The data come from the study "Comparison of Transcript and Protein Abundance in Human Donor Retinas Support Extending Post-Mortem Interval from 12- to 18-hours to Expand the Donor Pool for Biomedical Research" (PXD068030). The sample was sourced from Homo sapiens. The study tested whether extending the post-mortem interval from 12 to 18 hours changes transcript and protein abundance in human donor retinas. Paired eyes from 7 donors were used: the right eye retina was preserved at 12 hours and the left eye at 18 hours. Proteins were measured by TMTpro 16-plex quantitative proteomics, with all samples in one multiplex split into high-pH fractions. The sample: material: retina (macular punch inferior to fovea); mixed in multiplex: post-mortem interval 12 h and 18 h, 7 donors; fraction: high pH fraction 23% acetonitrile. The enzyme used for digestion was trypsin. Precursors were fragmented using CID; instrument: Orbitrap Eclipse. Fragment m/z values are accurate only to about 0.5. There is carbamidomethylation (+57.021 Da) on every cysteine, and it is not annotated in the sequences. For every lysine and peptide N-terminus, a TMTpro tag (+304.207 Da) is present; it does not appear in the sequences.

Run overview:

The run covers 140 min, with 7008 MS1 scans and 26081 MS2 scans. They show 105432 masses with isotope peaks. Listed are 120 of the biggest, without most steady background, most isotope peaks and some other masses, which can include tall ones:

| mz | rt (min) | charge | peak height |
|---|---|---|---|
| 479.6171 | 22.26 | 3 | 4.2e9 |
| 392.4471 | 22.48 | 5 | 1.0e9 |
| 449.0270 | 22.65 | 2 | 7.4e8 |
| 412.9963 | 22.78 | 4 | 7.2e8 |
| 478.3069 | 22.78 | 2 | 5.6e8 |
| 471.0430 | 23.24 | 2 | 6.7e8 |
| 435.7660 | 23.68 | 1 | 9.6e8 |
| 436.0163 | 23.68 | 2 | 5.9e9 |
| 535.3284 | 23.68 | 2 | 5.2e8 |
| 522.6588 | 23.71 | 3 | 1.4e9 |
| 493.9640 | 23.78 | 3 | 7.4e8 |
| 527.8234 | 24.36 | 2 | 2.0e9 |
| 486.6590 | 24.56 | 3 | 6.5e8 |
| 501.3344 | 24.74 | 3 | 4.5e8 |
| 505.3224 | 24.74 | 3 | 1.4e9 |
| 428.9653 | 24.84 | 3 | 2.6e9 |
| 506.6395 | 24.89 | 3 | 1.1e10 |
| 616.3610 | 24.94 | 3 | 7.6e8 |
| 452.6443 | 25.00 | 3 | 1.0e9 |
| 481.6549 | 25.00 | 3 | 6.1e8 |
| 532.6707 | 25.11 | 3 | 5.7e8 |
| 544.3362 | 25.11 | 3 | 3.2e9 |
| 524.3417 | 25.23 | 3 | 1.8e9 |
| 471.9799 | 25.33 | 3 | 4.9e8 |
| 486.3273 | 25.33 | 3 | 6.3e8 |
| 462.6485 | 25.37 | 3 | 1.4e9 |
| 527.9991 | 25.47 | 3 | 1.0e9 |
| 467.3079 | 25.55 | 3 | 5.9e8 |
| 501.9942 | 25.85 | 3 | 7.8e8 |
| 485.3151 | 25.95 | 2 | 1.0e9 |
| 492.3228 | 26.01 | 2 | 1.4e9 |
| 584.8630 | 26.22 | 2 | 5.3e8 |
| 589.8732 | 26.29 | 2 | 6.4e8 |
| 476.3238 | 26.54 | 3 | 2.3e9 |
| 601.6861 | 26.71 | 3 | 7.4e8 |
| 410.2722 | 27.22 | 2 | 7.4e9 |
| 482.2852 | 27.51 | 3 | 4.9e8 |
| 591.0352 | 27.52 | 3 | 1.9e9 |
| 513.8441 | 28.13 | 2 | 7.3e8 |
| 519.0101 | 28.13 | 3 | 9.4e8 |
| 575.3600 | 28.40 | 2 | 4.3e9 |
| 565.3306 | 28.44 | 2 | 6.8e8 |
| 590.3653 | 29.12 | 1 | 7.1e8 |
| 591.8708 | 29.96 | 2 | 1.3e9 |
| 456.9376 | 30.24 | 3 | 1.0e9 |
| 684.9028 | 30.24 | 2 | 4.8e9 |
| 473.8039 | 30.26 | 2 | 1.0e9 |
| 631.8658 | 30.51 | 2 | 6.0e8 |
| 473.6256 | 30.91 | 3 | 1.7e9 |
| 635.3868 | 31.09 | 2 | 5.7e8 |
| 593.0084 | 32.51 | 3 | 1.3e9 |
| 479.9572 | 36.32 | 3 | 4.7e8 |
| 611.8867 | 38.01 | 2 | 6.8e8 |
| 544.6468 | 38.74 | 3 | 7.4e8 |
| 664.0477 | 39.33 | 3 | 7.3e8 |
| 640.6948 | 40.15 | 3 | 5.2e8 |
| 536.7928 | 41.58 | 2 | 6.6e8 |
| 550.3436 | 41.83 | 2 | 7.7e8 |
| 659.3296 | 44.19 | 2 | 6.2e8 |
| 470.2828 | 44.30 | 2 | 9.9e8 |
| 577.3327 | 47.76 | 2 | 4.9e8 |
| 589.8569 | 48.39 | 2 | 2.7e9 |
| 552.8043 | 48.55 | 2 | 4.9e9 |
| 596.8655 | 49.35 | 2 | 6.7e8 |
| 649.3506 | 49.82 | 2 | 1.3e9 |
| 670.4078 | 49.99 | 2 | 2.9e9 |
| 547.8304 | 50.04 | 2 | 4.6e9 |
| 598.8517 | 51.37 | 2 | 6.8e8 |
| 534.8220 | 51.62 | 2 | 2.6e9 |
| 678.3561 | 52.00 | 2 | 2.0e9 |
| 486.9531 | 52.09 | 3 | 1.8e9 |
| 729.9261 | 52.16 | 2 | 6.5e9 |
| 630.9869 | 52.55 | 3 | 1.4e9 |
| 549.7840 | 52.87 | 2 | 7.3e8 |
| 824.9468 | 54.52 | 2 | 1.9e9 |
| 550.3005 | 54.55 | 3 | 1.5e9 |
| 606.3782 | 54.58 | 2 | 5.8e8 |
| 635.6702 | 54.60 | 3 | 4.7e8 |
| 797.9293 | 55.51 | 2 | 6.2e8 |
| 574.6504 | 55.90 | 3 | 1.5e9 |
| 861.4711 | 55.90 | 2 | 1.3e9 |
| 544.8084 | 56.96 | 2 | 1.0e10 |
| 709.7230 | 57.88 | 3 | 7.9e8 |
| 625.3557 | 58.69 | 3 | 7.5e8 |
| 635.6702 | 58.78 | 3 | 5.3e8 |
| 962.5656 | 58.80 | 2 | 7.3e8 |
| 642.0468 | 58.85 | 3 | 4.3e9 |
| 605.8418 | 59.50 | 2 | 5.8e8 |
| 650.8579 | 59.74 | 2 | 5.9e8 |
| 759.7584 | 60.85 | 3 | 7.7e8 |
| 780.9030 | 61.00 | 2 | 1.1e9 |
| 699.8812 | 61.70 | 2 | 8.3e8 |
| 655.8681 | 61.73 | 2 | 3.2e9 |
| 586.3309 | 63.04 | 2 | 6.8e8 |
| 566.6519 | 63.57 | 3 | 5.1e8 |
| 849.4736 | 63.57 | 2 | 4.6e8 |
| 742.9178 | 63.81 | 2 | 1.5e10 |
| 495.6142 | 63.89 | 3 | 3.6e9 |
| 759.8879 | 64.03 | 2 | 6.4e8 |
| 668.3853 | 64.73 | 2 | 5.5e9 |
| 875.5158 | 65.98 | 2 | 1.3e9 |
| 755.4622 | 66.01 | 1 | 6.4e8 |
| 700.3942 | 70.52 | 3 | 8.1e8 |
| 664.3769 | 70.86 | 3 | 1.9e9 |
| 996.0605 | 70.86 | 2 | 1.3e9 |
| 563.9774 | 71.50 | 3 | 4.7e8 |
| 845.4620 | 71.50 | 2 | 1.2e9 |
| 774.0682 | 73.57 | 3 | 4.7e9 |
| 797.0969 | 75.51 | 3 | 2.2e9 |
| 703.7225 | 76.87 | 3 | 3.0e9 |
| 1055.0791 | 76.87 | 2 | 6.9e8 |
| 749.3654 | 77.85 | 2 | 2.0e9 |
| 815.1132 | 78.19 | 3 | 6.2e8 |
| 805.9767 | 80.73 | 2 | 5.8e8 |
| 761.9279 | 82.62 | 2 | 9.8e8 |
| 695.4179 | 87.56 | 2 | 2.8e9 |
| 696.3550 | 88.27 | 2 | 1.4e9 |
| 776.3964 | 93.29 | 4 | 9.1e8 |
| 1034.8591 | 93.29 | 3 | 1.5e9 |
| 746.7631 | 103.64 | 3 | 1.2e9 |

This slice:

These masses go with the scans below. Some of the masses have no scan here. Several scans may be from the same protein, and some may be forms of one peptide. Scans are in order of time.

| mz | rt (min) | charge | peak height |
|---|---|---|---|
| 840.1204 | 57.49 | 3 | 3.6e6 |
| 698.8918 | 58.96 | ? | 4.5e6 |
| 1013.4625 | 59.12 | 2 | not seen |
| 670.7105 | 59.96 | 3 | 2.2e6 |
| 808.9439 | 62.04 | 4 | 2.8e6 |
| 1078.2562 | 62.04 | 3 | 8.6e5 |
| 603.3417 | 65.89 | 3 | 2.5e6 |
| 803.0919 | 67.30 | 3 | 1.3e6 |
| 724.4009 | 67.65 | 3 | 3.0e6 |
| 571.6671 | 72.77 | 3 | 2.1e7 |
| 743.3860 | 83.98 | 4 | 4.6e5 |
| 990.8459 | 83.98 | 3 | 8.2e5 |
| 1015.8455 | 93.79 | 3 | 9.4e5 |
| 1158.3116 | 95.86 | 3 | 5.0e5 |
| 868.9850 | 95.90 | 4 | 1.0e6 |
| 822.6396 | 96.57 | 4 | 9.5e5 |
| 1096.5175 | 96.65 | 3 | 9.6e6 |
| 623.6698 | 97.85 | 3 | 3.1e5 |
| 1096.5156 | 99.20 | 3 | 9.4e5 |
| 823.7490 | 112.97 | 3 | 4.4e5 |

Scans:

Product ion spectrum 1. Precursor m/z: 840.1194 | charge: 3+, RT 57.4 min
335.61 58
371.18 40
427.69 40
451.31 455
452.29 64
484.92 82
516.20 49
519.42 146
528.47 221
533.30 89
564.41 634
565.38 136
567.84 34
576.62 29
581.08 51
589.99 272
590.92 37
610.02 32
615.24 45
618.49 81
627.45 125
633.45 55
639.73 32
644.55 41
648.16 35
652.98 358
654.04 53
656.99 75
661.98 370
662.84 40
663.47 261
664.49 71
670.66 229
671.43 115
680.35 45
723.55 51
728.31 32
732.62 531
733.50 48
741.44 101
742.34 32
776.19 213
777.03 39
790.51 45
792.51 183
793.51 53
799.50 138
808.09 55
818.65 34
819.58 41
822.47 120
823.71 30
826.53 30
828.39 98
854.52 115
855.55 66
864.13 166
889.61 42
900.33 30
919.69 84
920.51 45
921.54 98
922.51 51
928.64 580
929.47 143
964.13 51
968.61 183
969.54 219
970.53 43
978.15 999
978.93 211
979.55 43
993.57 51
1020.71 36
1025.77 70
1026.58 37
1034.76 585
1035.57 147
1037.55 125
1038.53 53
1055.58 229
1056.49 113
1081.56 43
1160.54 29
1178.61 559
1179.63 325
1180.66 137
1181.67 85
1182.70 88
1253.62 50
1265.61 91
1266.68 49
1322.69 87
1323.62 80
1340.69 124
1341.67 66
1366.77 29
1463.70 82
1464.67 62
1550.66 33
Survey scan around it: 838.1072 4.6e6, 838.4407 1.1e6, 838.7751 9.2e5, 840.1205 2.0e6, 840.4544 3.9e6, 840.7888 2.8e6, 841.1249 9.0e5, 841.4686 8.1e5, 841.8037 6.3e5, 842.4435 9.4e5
Explained peaks: 451.31 y1, 564.41 y2, 663.47 y3, 792.51 y4, 921.54 y5, 1081.56 y6, 1178.61 y7, 589.99 y7 2+, 1265.61 y8, 633.45 y8 2+, 1366.77 y9, 1463.70 y10, 732.62 y10 2+, 776.19 y11 2+, 889.61 y13 2+, 993.57 y15 2+, 533.30 b2, 741.44 b4, 371.18 b4 2+, 854.52 b5, 968.61 b6, 484.92 b6 2+, 1055.58 b7, 528.47 b7 2+, 1253.62 b9, 627.45 b9 2+, 1340.69 b10, 799.50 b12 2+, 864.13 b13 2+, 928.64 b14 2+, 978.15 b15 2+, 1034.76 b16 2+, 1037.55 b7-H2O, 618.49 b9-H2O 2+, 1322.69 b10-H2O, 919.69 b14-H2O 2+, 826.53 a5, 452.29 y1 iso1, 565.38 y2 iso1, 664.49 y3 iso1, 742.34 b4 iso1, 793.51 y4 iso1, 855.55 b5 iso1, 922.51 y5 iso1, 1056.49 b7 iso1, 1179.63 y7 iso1, 1266.68 y8 iso1, 1323.62 b10-H2O iso1, 1341.67 b10 iso1, 1464.67 y10 iso1
Proposed peptide: LDHALNSPTSPCEEVIK
Confidence: almost certain, 99%
Other possibilities: none
Protein: Phytanoyl-CoA hydroxylase-interacting protein-like (PHYHIPL, Q96FC7)

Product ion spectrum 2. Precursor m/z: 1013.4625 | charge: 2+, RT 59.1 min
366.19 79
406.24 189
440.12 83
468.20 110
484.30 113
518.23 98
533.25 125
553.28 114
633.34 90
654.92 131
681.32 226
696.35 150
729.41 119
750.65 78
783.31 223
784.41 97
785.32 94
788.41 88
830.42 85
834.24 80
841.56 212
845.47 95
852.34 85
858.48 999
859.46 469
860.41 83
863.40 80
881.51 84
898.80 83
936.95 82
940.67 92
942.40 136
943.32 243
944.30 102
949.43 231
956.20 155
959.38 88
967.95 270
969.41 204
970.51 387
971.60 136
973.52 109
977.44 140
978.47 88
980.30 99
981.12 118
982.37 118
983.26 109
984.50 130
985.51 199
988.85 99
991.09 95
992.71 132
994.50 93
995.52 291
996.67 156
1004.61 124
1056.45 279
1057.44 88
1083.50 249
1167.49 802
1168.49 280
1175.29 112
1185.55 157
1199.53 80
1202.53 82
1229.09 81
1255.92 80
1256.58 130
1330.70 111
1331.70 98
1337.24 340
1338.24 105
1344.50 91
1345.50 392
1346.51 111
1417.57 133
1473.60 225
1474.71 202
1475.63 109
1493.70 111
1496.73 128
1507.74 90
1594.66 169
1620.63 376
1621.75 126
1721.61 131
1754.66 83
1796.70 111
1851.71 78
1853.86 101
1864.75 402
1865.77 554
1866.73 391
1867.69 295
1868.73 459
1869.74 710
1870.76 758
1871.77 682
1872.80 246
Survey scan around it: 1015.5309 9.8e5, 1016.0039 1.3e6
Explained peaks: 533.25 y4, 696.35 y5, 783.31 y6, 943.32 y7, 1056.45 y8, 1185.55 y9, 1345.50 y10, 1473.60 y11, 1620.63 y12, 406.24 b1, 553.28 b2, 681.32 b3, 970.51 b5, 1083.50 b6, 1330.70 b8, 1493.70 b9, 1594.66 b10, 1754.66 b11, 1851.71 b12, 942.40 a5, 1004.61 p-H2O 2+, 784.41 y6 iso1, 944.30 y7 iso1, 971.60 b5 iso1, 1057.44 y8 iso1, 1331.70 b8 iso1, 1346.51 y10 iso1, 1474.71 y11 iso1, 1621.75 y12 iso1
Proposed peptide: TFQCELCSYTCPR
Confidence: almost certain, 99%
Other possibilities: none
Protein: Transcriptional repressor CTCF (CTCF, P49711)

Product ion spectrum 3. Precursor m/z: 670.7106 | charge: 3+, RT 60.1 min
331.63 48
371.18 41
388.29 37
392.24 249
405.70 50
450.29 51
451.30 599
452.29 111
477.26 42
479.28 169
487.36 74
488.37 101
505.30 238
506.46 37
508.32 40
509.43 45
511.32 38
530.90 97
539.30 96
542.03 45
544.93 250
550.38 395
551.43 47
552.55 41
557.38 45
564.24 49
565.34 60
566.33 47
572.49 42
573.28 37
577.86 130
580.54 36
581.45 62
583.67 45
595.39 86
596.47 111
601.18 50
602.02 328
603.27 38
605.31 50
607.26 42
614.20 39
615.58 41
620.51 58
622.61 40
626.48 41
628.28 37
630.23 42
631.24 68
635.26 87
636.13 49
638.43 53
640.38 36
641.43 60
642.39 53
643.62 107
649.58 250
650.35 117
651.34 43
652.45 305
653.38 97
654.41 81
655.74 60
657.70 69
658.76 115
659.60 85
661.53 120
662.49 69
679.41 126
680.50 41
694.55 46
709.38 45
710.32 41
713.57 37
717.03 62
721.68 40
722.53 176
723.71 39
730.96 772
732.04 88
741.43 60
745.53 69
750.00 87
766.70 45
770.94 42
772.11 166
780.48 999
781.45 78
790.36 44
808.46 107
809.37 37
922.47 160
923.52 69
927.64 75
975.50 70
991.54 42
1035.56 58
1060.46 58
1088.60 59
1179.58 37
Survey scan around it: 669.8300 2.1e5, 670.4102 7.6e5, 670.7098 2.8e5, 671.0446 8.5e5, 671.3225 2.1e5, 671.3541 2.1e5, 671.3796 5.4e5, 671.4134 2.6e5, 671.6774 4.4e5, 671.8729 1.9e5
Explained peaks: 451.30 y1, 550.38 y2, 679.41 y3, 808.46 y4, 922.47 y5, 1035.56 y6, 635.26 y8 2+, 628.28 b3, 741.43 b4, 975.50 b6, 488.37 b6 2+, 1088.60 b7, 544.93 b7 2+, 602.02 b8 2+, 730.96 b10 2+, 780.48 b11 2+, 479.28 b6-H2O 2+, 452.29 y1 iso1, 551.43 y2 iso1, 680.50 y3 iso1, 809.37 y4 iso1, 923.52 y5 iso1
Proposed peptide: HGEISFLNEEVK
Confidence: almost certain, 99%
Other possibilities: none
Protein: A-kinase anchor protein 9 (AKAP9, Q99996)

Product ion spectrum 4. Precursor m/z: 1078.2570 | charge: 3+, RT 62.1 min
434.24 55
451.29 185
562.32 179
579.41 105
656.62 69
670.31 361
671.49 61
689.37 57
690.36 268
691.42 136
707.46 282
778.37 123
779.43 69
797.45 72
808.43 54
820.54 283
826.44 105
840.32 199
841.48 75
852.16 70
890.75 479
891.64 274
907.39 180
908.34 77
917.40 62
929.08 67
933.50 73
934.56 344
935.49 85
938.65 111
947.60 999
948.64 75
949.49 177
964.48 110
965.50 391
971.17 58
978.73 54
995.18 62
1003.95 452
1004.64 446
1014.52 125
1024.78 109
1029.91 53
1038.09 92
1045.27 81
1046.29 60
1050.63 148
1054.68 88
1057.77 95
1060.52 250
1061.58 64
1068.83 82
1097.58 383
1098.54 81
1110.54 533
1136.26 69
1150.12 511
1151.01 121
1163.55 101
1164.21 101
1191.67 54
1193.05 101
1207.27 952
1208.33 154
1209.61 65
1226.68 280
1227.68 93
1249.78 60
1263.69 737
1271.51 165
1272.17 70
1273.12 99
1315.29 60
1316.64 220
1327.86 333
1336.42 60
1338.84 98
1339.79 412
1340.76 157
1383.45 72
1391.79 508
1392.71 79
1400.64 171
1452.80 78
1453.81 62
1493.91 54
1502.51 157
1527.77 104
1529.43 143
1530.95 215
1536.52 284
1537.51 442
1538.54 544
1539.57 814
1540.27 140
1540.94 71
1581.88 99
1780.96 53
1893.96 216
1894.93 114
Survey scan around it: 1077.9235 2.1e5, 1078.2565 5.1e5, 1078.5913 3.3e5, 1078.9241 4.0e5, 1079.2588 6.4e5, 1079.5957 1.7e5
Explained peaks: 451.29 y1, 579.41 y2, 707.46 y3, 820.54 y4, 934.56 y5, 1097.58 y6, 1226.68 y7, 1452.80 y9, 1581.88 y10, 1163.55 y14 2+, 1272.17 y16 2+, 1336.42 y17 2+, 1400.64 y18 2+, 434.24 b1, 562.32 b2, 778.37 b4, 907.39 b5, 826.44 b9 2+, 1780.96 b10, 1003.95 b12 2+, 1068.83 b13 2+, 1150.12 b14 2+, 1207.27 b15 2+, 1263.69 b16 2+, 1327.86 b17 2+, 1391.79 b18 2+, 689.37 y3-H2O, 690.36 y3-NH3, 1209.61 y7-NH3, 995.18 b12-H2O 2+, 670.31 b6 2+ or y8 2+, 938.65 b11-H2O 2+ or y13-H2O 2+, 947.60 y13 2+ or b11 2+, 1339.79 y8 or b6, 1893.96 y13 or b11, 779.43 b4 iso1, 908.34 b5 iso1, 935.49 y5 iso1, 1098.54 y6 iso1, 1227.68 y7 iso1, 1453.81 y9 iso1
Proposed peptide: EQESEKPSQELLEYNIQQK
Confidence: almost certain, 99%
Other possibilities: none
Protein: A-kinase anchor protein 9 (AKAP9, Q99996)

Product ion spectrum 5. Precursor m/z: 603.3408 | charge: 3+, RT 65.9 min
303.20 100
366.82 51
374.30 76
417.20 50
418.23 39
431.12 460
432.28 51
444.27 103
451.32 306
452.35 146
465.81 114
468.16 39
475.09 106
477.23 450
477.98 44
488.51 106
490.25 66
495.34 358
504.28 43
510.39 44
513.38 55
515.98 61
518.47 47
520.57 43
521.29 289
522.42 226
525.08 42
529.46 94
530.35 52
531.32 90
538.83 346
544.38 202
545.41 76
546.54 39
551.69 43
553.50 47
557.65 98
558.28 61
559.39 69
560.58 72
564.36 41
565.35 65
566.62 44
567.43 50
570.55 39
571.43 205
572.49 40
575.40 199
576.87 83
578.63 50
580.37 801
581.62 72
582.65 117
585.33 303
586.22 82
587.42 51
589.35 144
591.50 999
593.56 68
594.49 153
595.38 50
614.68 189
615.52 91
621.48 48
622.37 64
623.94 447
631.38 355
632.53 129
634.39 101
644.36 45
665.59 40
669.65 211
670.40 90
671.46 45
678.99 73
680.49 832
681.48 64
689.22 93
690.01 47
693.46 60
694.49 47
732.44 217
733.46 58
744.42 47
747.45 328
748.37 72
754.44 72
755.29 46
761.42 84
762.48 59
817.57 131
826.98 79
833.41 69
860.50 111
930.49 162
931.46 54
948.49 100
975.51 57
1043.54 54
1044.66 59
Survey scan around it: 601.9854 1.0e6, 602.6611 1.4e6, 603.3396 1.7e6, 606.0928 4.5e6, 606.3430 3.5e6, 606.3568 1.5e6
Explained peaks: 303.20 y2, 431.12 y3, 544.38 y4, 631.38 y5, 732.44 y6, 366.82 y6 2+, 833.41 y7, 417.20 y7 2+, 948.49 y8, 475.09 y8 2+, 531.32 y9 2+, 644.36 y11 2+, 521.29 b2, 634.39 b3, 747.45 b4, 860.50 b5, 975.51 b6, 488.51 b6 2+, 538.83 b7 2+, 589.35 b8 2+, 817.57 b12 2+, 930.49 y8-H2O, 465.81 y8-H2O 2+, 580.37 b8-H2O 2+, 623.94 b9-H2O 2+, 680.49 b10-H2O 2+, 432.28 y3 iso1, 545.41 y4 iso1, 632.53 y5 iso1, 733.46 y6 iso1, 748.37 b4 iso1
Proposed peptide: ESLLLDTTSLQQR
Confidence: almost certain, 99%
Other possibilities: none
Protein: Calsyntenin-3 (CLSTN3, Q9BQT9)

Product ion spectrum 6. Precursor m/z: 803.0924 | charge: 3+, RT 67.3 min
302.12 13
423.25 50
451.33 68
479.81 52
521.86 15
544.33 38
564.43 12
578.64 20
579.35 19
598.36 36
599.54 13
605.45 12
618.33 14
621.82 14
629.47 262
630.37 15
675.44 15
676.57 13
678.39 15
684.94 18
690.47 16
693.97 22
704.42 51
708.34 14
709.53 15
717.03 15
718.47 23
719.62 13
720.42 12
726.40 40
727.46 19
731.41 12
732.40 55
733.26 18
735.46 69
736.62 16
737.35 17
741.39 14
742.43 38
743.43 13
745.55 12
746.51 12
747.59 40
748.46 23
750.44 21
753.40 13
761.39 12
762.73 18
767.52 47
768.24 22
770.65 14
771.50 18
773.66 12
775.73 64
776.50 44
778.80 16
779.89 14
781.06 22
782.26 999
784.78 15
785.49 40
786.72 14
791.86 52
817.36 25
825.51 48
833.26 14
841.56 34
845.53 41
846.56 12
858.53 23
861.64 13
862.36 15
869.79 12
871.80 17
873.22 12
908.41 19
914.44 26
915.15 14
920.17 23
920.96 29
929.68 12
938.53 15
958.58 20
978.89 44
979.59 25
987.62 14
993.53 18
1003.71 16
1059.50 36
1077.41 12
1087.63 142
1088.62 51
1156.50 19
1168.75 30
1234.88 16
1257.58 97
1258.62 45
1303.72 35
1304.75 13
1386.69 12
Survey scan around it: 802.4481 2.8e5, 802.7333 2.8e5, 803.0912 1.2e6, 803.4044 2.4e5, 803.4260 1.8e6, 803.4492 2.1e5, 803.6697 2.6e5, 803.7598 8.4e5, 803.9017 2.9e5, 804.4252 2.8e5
Explained peaks: 451.33 y1, 825.51 y4, 735.46 b10 2+, 791.86 b11 2+, 841.56 b12 2+, 978.89 b14 2+
Proposed peptide: AELDEMYGQQIVQM[+15.9949]K
Confidence: highly likely, 90%
Other possibilities: none
Protein: A-kinase anchor protein 9 (AKAP9, Q99996)

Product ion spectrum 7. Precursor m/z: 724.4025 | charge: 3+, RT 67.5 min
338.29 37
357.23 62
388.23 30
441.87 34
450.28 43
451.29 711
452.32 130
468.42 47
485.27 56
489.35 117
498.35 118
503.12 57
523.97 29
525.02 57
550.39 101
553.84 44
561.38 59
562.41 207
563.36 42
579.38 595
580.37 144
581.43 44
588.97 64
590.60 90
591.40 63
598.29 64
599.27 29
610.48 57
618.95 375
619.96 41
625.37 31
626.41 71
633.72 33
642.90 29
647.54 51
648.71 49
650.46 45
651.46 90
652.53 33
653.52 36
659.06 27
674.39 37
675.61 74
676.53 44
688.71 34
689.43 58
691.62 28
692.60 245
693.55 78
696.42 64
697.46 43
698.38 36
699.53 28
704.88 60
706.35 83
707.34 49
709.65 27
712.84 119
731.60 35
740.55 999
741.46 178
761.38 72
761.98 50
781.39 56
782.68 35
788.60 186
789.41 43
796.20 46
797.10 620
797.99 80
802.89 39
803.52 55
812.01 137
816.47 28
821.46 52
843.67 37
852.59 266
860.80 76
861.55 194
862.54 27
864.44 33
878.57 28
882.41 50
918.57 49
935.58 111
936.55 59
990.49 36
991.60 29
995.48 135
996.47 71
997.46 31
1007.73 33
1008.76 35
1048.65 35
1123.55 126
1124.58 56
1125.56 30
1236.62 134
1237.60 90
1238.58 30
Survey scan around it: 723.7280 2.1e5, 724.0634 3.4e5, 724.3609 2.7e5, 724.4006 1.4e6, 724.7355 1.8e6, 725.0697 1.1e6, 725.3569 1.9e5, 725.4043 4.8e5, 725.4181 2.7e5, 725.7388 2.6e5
Explained peaks: 451.29 y1, 579.38 y2, 692.60 y3, 821.46 y4, 935.58 y5, 1048.65 y6, 761.38 y10 2+, 781.39 b4, 882.41 b5, 995.48 b6, 498.35 b6 2+, 1123.55 b7, 562.41 b7 2+, 1236.62 b8, 618.95 b8 2+, 740.55 b10 2+, 797.10 b11 2+, 561.38 y2-H2O, 674.39 y3-H2O, 803.52 y4-H2O, 864.44 b5-H2O, 489.35 b6-H2O 2+, 452.32 y1 iso1, 580.37 y2 iso1, 693.55 y3 iso1, 936.55 y5 iso1, 996.47 b6 iso1, 1124.58 b7 iso1, 1237.60 b8 iso1
Proposed peptide: SEEMTLQINELQK
Confidence: almost certain, 99%
Other possibilities: none
Protein: A-kinase anchor protein 9 (AKAP9, Q99996)

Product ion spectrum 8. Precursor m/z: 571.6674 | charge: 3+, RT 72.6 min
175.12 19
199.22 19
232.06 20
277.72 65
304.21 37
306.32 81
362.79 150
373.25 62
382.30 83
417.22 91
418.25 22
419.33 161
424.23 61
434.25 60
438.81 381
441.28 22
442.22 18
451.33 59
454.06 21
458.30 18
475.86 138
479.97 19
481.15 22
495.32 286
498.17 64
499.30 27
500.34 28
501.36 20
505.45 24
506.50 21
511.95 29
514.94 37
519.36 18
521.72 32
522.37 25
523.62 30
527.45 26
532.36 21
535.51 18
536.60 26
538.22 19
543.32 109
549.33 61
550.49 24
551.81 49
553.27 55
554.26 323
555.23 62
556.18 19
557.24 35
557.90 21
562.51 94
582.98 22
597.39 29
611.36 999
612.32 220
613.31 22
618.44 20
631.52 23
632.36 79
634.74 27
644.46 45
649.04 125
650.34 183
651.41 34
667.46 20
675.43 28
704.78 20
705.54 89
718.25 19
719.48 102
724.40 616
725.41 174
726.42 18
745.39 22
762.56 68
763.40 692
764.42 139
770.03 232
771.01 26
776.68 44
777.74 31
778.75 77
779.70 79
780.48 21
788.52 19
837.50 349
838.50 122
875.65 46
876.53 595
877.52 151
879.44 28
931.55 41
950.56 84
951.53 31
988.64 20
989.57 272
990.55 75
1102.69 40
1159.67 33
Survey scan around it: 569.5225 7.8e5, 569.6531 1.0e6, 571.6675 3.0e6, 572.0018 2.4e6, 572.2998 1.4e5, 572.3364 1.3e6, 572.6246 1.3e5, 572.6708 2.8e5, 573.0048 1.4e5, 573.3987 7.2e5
Explained peaks: 175.12 y1, 304.21 y2, 417.22 y3, 554.26 y4, 611.36 y5, 306.32 y5 2+, 724.40 y6, 362.79 y6 2+, 837.50 y7, 419.33 y7 2+, 950.56 y8, 475.86 y8 2+, 532.36 y9 2+, 582.98 y10 2+, 434.25 b1, 549.33 b2, 650.34 b3, 763.40 b4, 382.30 b4 2+, 876.53 b5, 438.81 b5 2+, 989.57 b6, 495.32 b6 2+, 1102.69 b7, 551.81 b7 2+, 1159.67 b8, 649.04 b9 2+, 705.54 b10 2+, 770.03 b11 2+, 745.39 b4-H2O, 543.32 b7-H2O 2+ or b7-NH3 2+, 418.25 y3 iso1, 550.49 b2 iso1, 555.23 y4 iso1, 612.32 y5 iso1, 651.41 b3 iso1, 725.41 y6 iso1, 764.42 b4 iso1, 838.50 y7 iso1, 877.52 b5 iso1, 951.53 y8 iso1, 990.55 b6 iso1
Proposed peptide: EDTLLLIGHLER
Confidence: almost certain, 99%
Other possibilities: none
Protein: Nuclear pore complex protein Nup205 (NUP205, Q92621)

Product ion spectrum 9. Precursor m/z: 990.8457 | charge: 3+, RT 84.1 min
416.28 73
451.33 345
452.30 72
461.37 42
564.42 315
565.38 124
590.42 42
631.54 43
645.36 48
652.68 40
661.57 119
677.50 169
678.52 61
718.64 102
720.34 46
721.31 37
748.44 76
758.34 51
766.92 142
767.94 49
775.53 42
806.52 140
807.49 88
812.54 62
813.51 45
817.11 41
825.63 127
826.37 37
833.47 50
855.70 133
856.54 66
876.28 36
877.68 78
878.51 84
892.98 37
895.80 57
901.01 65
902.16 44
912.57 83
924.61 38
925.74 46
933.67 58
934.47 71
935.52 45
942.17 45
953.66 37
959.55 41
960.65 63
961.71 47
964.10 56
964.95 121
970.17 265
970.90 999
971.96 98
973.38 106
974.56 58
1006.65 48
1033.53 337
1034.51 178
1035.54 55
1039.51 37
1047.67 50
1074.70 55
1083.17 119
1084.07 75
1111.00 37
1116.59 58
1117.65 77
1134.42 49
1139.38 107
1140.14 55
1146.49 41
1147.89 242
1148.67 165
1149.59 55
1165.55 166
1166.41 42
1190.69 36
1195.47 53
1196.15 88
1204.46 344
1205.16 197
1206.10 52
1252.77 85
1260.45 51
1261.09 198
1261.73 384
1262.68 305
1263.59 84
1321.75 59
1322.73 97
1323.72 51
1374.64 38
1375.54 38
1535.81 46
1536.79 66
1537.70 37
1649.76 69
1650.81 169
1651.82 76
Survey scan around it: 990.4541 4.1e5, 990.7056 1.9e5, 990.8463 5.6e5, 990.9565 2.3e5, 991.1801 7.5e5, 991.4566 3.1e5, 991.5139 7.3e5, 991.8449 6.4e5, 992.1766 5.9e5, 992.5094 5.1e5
Explained peaks: 451.33 y1, 564.42 y2, 677.50 y3, 806.52 y4, 877.68 y5, 1006.65 y6, 1321.75 y9, 661.57 y9 2+, 718.64 y10 2+, 775.53 y11 2+, 855.70 y12 2+, 461.37 b2, 590.42 b3, 748.44 b5, 934.47 b6, 1033.53 b7, 1261.73 b9, 1535.81 b11, 1649.76 b12, 825.63 b12 2+, 1083.17 b17 2+, 1147.89 b18 2+, 1204.46 b19 2+, 1261.09 b20 2+, 452.30 y1 iso1, 565.38 y2 iso1, 678.52 y3 iso1, 807.49 y4 iso1, 935.52 b6 iso1, 1034.51 b7 iso1, 1262.68 b9 iso1
Proposed peptide: GVEGTWVDICNNPAM[+15.9949]EAEILK
Confidence: almost certain, 99%
Other possibilities: none
Protein: Long-chain-fatty-acid--CoA ligase 4 (ACSL4, O60488)

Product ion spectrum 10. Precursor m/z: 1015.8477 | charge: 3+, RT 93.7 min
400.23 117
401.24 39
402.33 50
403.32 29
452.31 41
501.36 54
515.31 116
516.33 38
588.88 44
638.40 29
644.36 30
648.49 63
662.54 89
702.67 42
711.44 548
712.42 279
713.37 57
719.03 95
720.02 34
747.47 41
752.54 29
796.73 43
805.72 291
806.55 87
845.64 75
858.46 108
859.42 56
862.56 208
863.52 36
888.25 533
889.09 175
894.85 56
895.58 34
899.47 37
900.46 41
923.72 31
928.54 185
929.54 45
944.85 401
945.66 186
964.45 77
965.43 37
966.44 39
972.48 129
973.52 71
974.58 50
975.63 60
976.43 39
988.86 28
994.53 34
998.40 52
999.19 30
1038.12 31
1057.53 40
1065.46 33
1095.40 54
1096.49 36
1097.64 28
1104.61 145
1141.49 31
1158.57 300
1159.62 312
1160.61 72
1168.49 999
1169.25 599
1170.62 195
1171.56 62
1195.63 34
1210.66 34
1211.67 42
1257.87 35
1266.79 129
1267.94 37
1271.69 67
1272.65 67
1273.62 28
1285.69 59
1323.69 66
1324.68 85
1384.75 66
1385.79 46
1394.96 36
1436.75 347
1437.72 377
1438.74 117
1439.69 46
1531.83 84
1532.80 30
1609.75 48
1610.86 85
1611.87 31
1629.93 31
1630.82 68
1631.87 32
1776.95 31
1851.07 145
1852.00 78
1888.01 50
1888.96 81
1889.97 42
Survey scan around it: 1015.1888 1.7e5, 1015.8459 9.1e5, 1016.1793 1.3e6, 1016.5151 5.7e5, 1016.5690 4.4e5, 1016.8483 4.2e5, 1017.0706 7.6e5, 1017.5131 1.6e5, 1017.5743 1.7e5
Explained peaks: 400.23 y3, 515.31 y4, 711.44 y6, 858.46 y7, 972.48 y8, 1158.57 y10, 1271.69 y11, 1384.75 y12, 1609.75 y14, 805.72 y14 2+, 452.31 b1, 964.45 b5, 1065.46 b6, 662.54 b8 2+, 1436.75 b9, 719.03 b9 2+, 888.25 b12 2+, 1888.01 b13, 944.85 b13 2+, 1168.49 b17 2+, 1141.49 y10-NH3, 401.24 y3 iso1, 516.33 y4 iso1, 712.42 y6 iso1, 859.42 y7 iso1, 965.43 b5 iso1, 973.52 y8 iso1, 1272.65 y11 iso1, 1385.79 y12 iso1, 1437.72 b9 iso1
Proposed peptide: M[+15.9949]YSYVTEELPQLIN[+0.9840]ANFPVDPQR
Confidence: about even, 55%
Other possibilities: M[+15.9949]YSYVTEELPQLINAN[+0.9840]FPVDPQR - about even, 40%
The peaks do not settle the modification site.
Protein: S-formylglutathione hydrolase (ESD, P10768)

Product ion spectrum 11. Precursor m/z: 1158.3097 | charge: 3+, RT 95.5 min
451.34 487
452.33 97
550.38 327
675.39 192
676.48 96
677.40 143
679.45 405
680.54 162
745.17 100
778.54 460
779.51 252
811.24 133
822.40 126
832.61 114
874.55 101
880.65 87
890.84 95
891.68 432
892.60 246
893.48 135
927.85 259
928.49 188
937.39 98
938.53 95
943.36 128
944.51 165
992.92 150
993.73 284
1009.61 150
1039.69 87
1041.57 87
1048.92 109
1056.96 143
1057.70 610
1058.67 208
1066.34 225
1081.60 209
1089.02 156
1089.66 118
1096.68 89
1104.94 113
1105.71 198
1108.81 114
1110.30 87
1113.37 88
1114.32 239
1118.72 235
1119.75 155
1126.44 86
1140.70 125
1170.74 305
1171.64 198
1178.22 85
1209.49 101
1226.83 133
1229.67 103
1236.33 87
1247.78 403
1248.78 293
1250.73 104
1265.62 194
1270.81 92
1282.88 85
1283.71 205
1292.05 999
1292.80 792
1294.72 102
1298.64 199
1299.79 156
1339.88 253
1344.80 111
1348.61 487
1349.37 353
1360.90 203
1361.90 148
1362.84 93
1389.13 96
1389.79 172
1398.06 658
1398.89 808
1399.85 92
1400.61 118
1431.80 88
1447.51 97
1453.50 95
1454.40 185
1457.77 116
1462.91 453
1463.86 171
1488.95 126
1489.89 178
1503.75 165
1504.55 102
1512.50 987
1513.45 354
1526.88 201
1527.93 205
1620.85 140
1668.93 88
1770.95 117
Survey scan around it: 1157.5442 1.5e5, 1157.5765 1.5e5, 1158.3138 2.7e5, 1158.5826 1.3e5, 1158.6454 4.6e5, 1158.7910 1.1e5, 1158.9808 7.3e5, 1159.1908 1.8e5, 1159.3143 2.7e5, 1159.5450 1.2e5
Explained peaks: 451.34 y1, 550.38 y2, 679.45 y3, 778.54 y4, 891.68 y5, 1118.72 y7, 1247.78 y8, 1360.90 y9, 1431.80 y10, 1488.95 y11, 745.17 y11 2+, 675.39 b3, 944.51 b6, 1170.74 b8, 1526.88 b11, 1178.22 b19 2+, 1292.05 b21 2+, 1348.61 b22 2+, 1398.06 b23 2+, 874.55 y5-NH3, 1282.88 b21-H2O 2+, 1270.81 a9, 452.33 y1 iso1, 676.48 b3 iso1, 680.54 y3 iso1, 779.51 y4 iso1, 892.60 y5 iso1, 1119.75 y7 iso1, 1171.64 b8 iso1, 1248.78 y8 iso1, 1361.90 y9 iso1, 1527.93 b11 iso1
Proposed peptide: QNQPTAIIQVEDQNTGAIENIIVEVK
Confidence: almost certain, 99%
Other possibilities: none
Protein: Transcriptional repressor CTCF (CTCF, P49711)

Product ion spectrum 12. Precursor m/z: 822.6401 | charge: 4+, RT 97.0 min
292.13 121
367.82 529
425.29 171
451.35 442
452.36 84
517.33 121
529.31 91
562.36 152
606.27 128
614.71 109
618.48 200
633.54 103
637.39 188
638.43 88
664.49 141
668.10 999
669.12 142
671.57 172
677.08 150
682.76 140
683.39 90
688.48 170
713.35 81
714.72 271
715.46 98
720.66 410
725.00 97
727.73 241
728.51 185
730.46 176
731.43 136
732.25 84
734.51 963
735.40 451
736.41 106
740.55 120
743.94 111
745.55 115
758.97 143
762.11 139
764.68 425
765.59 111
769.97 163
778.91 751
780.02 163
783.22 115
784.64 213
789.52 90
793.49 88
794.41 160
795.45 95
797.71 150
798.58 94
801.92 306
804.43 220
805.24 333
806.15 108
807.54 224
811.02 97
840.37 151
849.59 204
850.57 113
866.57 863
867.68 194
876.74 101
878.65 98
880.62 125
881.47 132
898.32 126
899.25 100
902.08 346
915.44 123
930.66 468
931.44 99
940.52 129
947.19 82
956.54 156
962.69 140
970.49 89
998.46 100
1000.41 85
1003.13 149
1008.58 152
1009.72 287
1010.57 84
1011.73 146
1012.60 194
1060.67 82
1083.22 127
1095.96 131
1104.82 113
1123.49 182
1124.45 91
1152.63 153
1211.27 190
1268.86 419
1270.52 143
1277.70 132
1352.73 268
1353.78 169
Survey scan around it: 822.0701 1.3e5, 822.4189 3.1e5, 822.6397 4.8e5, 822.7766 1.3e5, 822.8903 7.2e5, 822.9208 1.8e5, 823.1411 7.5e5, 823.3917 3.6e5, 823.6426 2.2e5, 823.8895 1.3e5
Explained peaks: 451.35 y1, 637.39 y2, 734.51 y3, 367.82 y3 2+, 849.59 y4, 764.68 y10 2+, 866.57 y12 2+, 902.08 y13 2+, 930.66 y14 2+, 1009.72 y16 2+, 1083.22 y17 2+, 606.27 b3, 1008.58 b6, 1123.49 b7, 1270.52 b8, 778.91 b12 2+, 807.54 b13 2+, 962.69 b15 2+, 804.43 b5-H2O, 452.36 y1 iso1, 638.43 y2 iso1, 850.57 y4 iso1, 1124.45 b7 iso1
Proposed peptide: GEDESWDFGTGAGFYVDATEDPWK
Confidence: almost certain, 99%
Other possibilities: none
Protein: S-formylglutathione hydrolase (ESD, P10768)

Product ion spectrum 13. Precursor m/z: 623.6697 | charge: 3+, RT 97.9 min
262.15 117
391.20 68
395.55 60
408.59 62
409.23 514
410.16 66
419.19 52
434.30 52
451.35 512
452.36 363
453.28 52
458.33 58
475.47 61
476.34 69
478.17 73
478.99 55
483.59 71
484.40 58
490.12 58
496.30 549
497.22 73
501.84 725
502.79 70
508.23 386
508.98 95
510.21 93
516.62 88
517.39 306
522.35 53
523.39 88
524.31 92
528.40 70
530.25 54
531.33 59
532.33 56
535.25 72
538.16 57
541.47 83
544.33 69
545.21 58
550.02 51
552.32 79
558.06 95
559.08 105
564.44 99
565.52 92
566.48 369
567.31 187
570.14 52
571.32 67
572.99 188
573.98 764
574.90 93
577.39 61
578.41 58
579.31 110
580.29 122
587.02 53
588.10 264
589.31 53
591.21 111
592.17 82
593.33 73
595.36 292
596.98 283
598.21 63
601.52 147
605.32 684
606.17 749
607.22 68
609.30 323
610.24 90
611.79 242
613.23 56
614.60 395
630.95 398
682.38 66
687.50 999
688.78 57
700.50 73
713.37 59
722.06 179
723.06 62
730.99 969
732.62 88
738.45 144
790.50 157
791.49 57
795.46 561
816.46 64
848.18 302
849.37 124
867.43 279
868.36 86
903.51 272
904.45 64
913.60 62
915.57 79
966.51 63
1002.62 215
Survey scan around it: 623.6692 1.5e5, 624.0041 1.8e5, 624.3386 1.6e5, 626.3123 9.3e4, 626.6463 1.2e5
Explained peaks: 262.15 y2, 409.23 y3, 496.30 y4, 609.30 y5, 738.45 y6, 867.43 y7, 434.30 y7 2+, 966.51 y8, 790.50 b4, 903.51 b5, 1002.62 b6, 501.84 b6 2+, 566.48 b7 2+, 630.95 b8 2+, 687.50 b9 2+, 730.99 b10 2+, 848.18 b12 2+, 391.20 y3-H2O, 528.40 b2-H2O, 722.06 b10-H2O 2+, 795.46 b11-H2O 2+, 410.16 y3 iso1, 497.22 y4 iso1, 610.24 y5 iso1, 791.49 b4 iso1, 868.36 y7 iso1, 904.45 b5 iso1
Proposed peptide: QLEDLVEELSFSR
Confidence: almost certain, 99%
Other possibilities: none
Protein: A-kinase anchor protein 9 (AKAP9, Q99996)

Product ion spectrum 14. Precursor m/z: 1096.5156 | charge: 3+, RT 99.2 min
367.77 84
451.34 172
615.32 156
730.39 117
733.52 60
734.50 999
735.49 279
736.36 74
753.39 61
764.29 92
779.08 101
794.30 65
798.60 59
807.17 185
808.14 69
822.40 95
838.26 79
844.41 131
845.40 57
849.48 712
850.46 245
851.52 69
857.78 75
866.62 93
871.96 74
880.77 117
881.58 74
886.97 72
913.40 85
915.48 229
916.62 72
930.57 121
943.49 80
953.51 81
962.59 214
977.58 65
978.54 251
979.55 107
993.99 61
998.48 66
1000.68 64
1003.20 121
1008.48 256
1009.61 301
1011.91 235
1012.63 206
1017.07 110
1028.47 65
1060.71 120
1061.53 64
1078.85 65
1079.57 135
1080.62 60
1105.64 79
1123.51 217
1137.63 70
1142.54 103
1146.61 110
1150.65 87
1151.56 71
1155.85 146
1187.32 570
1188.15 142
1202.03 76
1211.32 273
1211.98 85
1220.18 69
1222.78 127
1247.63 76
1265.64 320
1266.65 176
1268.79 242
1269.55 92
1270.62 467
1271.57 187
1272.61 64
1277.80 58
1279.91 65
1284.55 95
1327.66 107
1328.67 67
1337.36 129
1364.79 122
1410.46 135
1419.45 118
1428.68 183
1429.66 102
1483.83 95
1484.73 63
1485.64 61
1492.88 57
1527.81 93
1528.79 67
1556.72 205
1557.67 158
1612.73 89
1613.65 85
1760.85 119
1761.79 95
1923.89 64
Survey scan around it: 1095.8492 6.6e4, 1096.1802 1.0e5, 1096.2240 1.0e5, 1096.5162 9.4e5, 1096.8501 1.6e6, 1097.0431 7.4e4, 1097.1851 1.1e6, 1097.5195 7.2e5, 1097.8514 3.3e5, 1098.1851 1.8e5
The same neutral mass as scan 12, in a different charge state, but 2 min later. Shared peaks include that scan's b15 2+, y1, y3, y3 2+, y4, y12 2+, y14 2+ and y16 2+.
Explained peaks: 451.34 y1, 734.50 y3, 367.77 y3 2+, 849.48 y4, 978.54 y5, 1079.57 y6, 1150.65 y7, 1265.64 y8, 1364.79 y9, 1527.81 y10, 866.62 y12 2+, 930.57 y14 2+, 1009.61 y16 2+, 822.40 b5, 1008.48 b6, 1123.51 b7, 1270.62 b8, 1327.66 b9, 1428.68 b10, 1556.72 b12, 779.08 b12 2+, 1760.85 b14, 880.77 b14 2+, 1923.89 b15, 962.59 b15 2+, 1011.91 b16 2+, 1155.85 b19 2+, 1220.18 b20 2+, 1419.45 b23 2+, 1247.63 y8-H2O, 1000.68 y16-H2O 2+, 798.60 b13-H2O 2+, 871.96 b14-H2O 2+, 953.51 b15-H2O 2+, 1003.20 b16-H2O 2+, 1060.71 b17-H2O 2+, 1146.61 b19-H2O 2+, 1268.79 b21-H2O 2+ or y20-NH3 2+, 735.49 y3 iso1, 850.46 y4 iso1, 979.55 y5 iso1, 1080.62 y6 iso1, 1151.56 y7 iso1, 1266.65 y8 iso1, 1271.57 b8 iso1, 1328.67 b9 iso1, 1429.66 b10 iso1, 1528.79 y10 iso1, 1557.67 b12 iso1, 1761.79 b14 iso1
Proposed peptide: GEDESWDFGTGAGFYVDATEDPWK
Confidence: almost certain, 99%
Other possibilities: none
Protein: S-formylglutathione hydrolase (ESD, P10768)

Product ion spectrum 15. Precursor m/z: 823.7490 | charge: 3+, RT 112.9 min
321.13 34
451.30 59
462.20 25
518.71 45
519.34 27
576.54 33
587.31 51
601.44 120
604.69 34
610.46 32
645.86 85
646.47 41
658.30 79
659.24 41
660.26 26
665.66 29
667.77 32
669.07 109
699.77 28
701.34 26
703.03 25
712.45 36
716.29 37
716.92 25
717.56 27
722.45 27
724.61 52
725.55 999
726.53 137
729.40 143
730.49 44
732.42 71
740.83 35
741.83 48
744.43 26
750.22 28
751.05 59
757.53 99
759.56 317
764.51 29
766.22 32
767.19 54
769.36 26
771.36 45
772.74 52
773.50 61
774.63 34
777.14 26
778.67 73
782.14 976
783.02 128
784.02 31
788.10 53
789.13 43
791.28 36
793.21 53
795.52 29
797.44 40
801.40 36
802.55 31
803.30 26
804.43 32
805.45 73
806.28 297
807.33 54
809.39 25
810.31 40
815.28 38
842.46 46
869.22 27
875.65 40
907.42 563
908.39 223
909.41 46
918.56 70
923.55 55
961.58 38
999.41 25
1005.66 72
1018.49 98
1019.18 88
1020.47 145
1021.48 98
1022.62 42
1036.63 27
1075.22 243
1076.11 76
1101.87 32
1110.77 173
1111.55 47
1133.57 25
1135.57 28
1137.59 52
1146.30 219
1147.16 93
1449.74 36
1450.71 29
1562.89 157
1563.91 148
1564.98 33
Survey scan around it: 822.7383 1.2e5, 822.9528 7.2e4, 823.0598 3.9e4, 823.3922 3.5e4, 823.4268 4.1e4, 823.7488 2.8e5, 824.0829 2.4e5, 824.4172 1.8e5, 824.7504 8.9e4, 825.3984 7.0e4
Explained peaks: 321.13 y3, 907.42 y8, 1020.47 y9, 923.55 b5, 1036.63 b6, 669.07 b9 2+, 1449.74 b10, 725.55 b10 2+, 1562.89 b11, 782.14 b11 2+, 1075.22 b16 2+, 1110.77 b17 2+, 1146.30 b18 2+, 1018.49 b15 2+ or b6-H2O, 908.39 y8 iso1, 1021.48 y9 iso1, 1450.71 b10 iso1, 1563.91 b11 iso1
Proposed peptide: DDQFLLDGQLLPDNFIAAC
Confidence: highly likely, 90%
Other possibilities: none
Protein: S-formylglutathione hydrolase (ESD, P10768)

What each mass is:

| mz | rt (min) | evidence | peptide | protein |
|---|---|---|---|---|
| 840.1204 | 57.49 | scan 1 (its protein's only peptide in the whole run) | LDHALNSPTSPCEEVIK | PHYHIPL (rests on one peptide) |
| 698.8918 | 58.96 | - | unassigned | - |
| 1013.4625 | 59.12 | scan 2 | TFQCELCSYTCPR | CTCF |
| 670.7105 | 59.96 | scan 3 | HGEISFLNEEVK | AKAP9 |
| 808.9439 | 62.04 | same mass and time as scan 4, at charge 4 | EQESEKPSQELLEYNIQQK | AKAP9 |
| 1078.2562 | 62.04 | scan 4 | EQESEKPSQELLEYNIQQK | AKAP9 |
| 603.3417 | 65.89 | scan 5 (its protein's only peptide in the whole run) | ESLLLDTTSLQQR | CLSTN3 (rests on one peptide) |
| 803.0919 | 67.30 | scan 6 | AELDEMYGQQIVQM[+15.9949]K | AKAP9 |
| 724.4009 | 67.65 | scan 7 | SEEMTLQINELQK | AKAP9 |
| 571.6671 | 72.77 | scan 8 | EDTLLLIGHLER | NUP205 |
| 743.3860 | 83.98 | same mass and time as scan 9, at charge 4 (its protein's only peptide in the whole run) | GVEGTWVDICNNPAM[+15.9949]EAEILK | ACSL4 (rests on one peptide) |
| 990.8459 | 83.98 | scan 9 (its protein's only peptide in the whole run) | GVEGTWVDICNNPAM[+15.9949]EAEILK | ACSL4 (rests on one peptide) |
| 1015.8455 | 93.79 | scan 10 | M[+15.9949]YSYVTEELPQLIN[+0.9840]ANFPVDPQR (site uncertain) | ESD |
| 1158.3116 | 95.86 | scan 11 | QNQPTAIIQVEDQNTGAIENIIVEVK | CTCF |
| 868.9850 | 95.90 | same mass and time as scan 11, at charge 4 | QNQPTAIIQVEDQNTGAIENIIVEVK | CTCF |
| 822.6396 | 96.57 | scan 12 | GEDESWDFGTGAGFYVDATEDPWK | ESD |
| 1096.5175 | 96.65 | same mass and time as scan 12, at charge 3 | GEDESWDFGTGAGFYVDATEDPWK | ESD |
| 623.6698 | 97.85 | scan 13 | QLEDLVEELSFSR | AKAP9 |
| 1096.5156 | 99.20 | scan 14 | GEDESWDFGTGAGFYVDATEDPWK | ESD |
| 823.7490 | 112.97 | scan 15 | DDQFLLDGQLLPDNFIAAC | ESD |

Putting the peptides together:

- Scans 2 and 11: 2 peptides of Transcriptional repressor CTCF (CTCF, P49711). These scans cover residues 265-277 and 664-689 of its 727 residues.
- Scans 3, 4, 6, 7 and 13: 5 peptides of A-kinase anchor protein 9 (AKAP9, Q99996). These scans cover residues 435-449, 529-541, 714-726, 970-981 and 3111-3129 of its 3907 residues.
- Scans 10, 12, 14 and 15: 3 peptides of S-formylglutathione hydrolase (ESD, P10768). These scans cover residues 92-115, 120-142 and 225-243 of its 282 residues.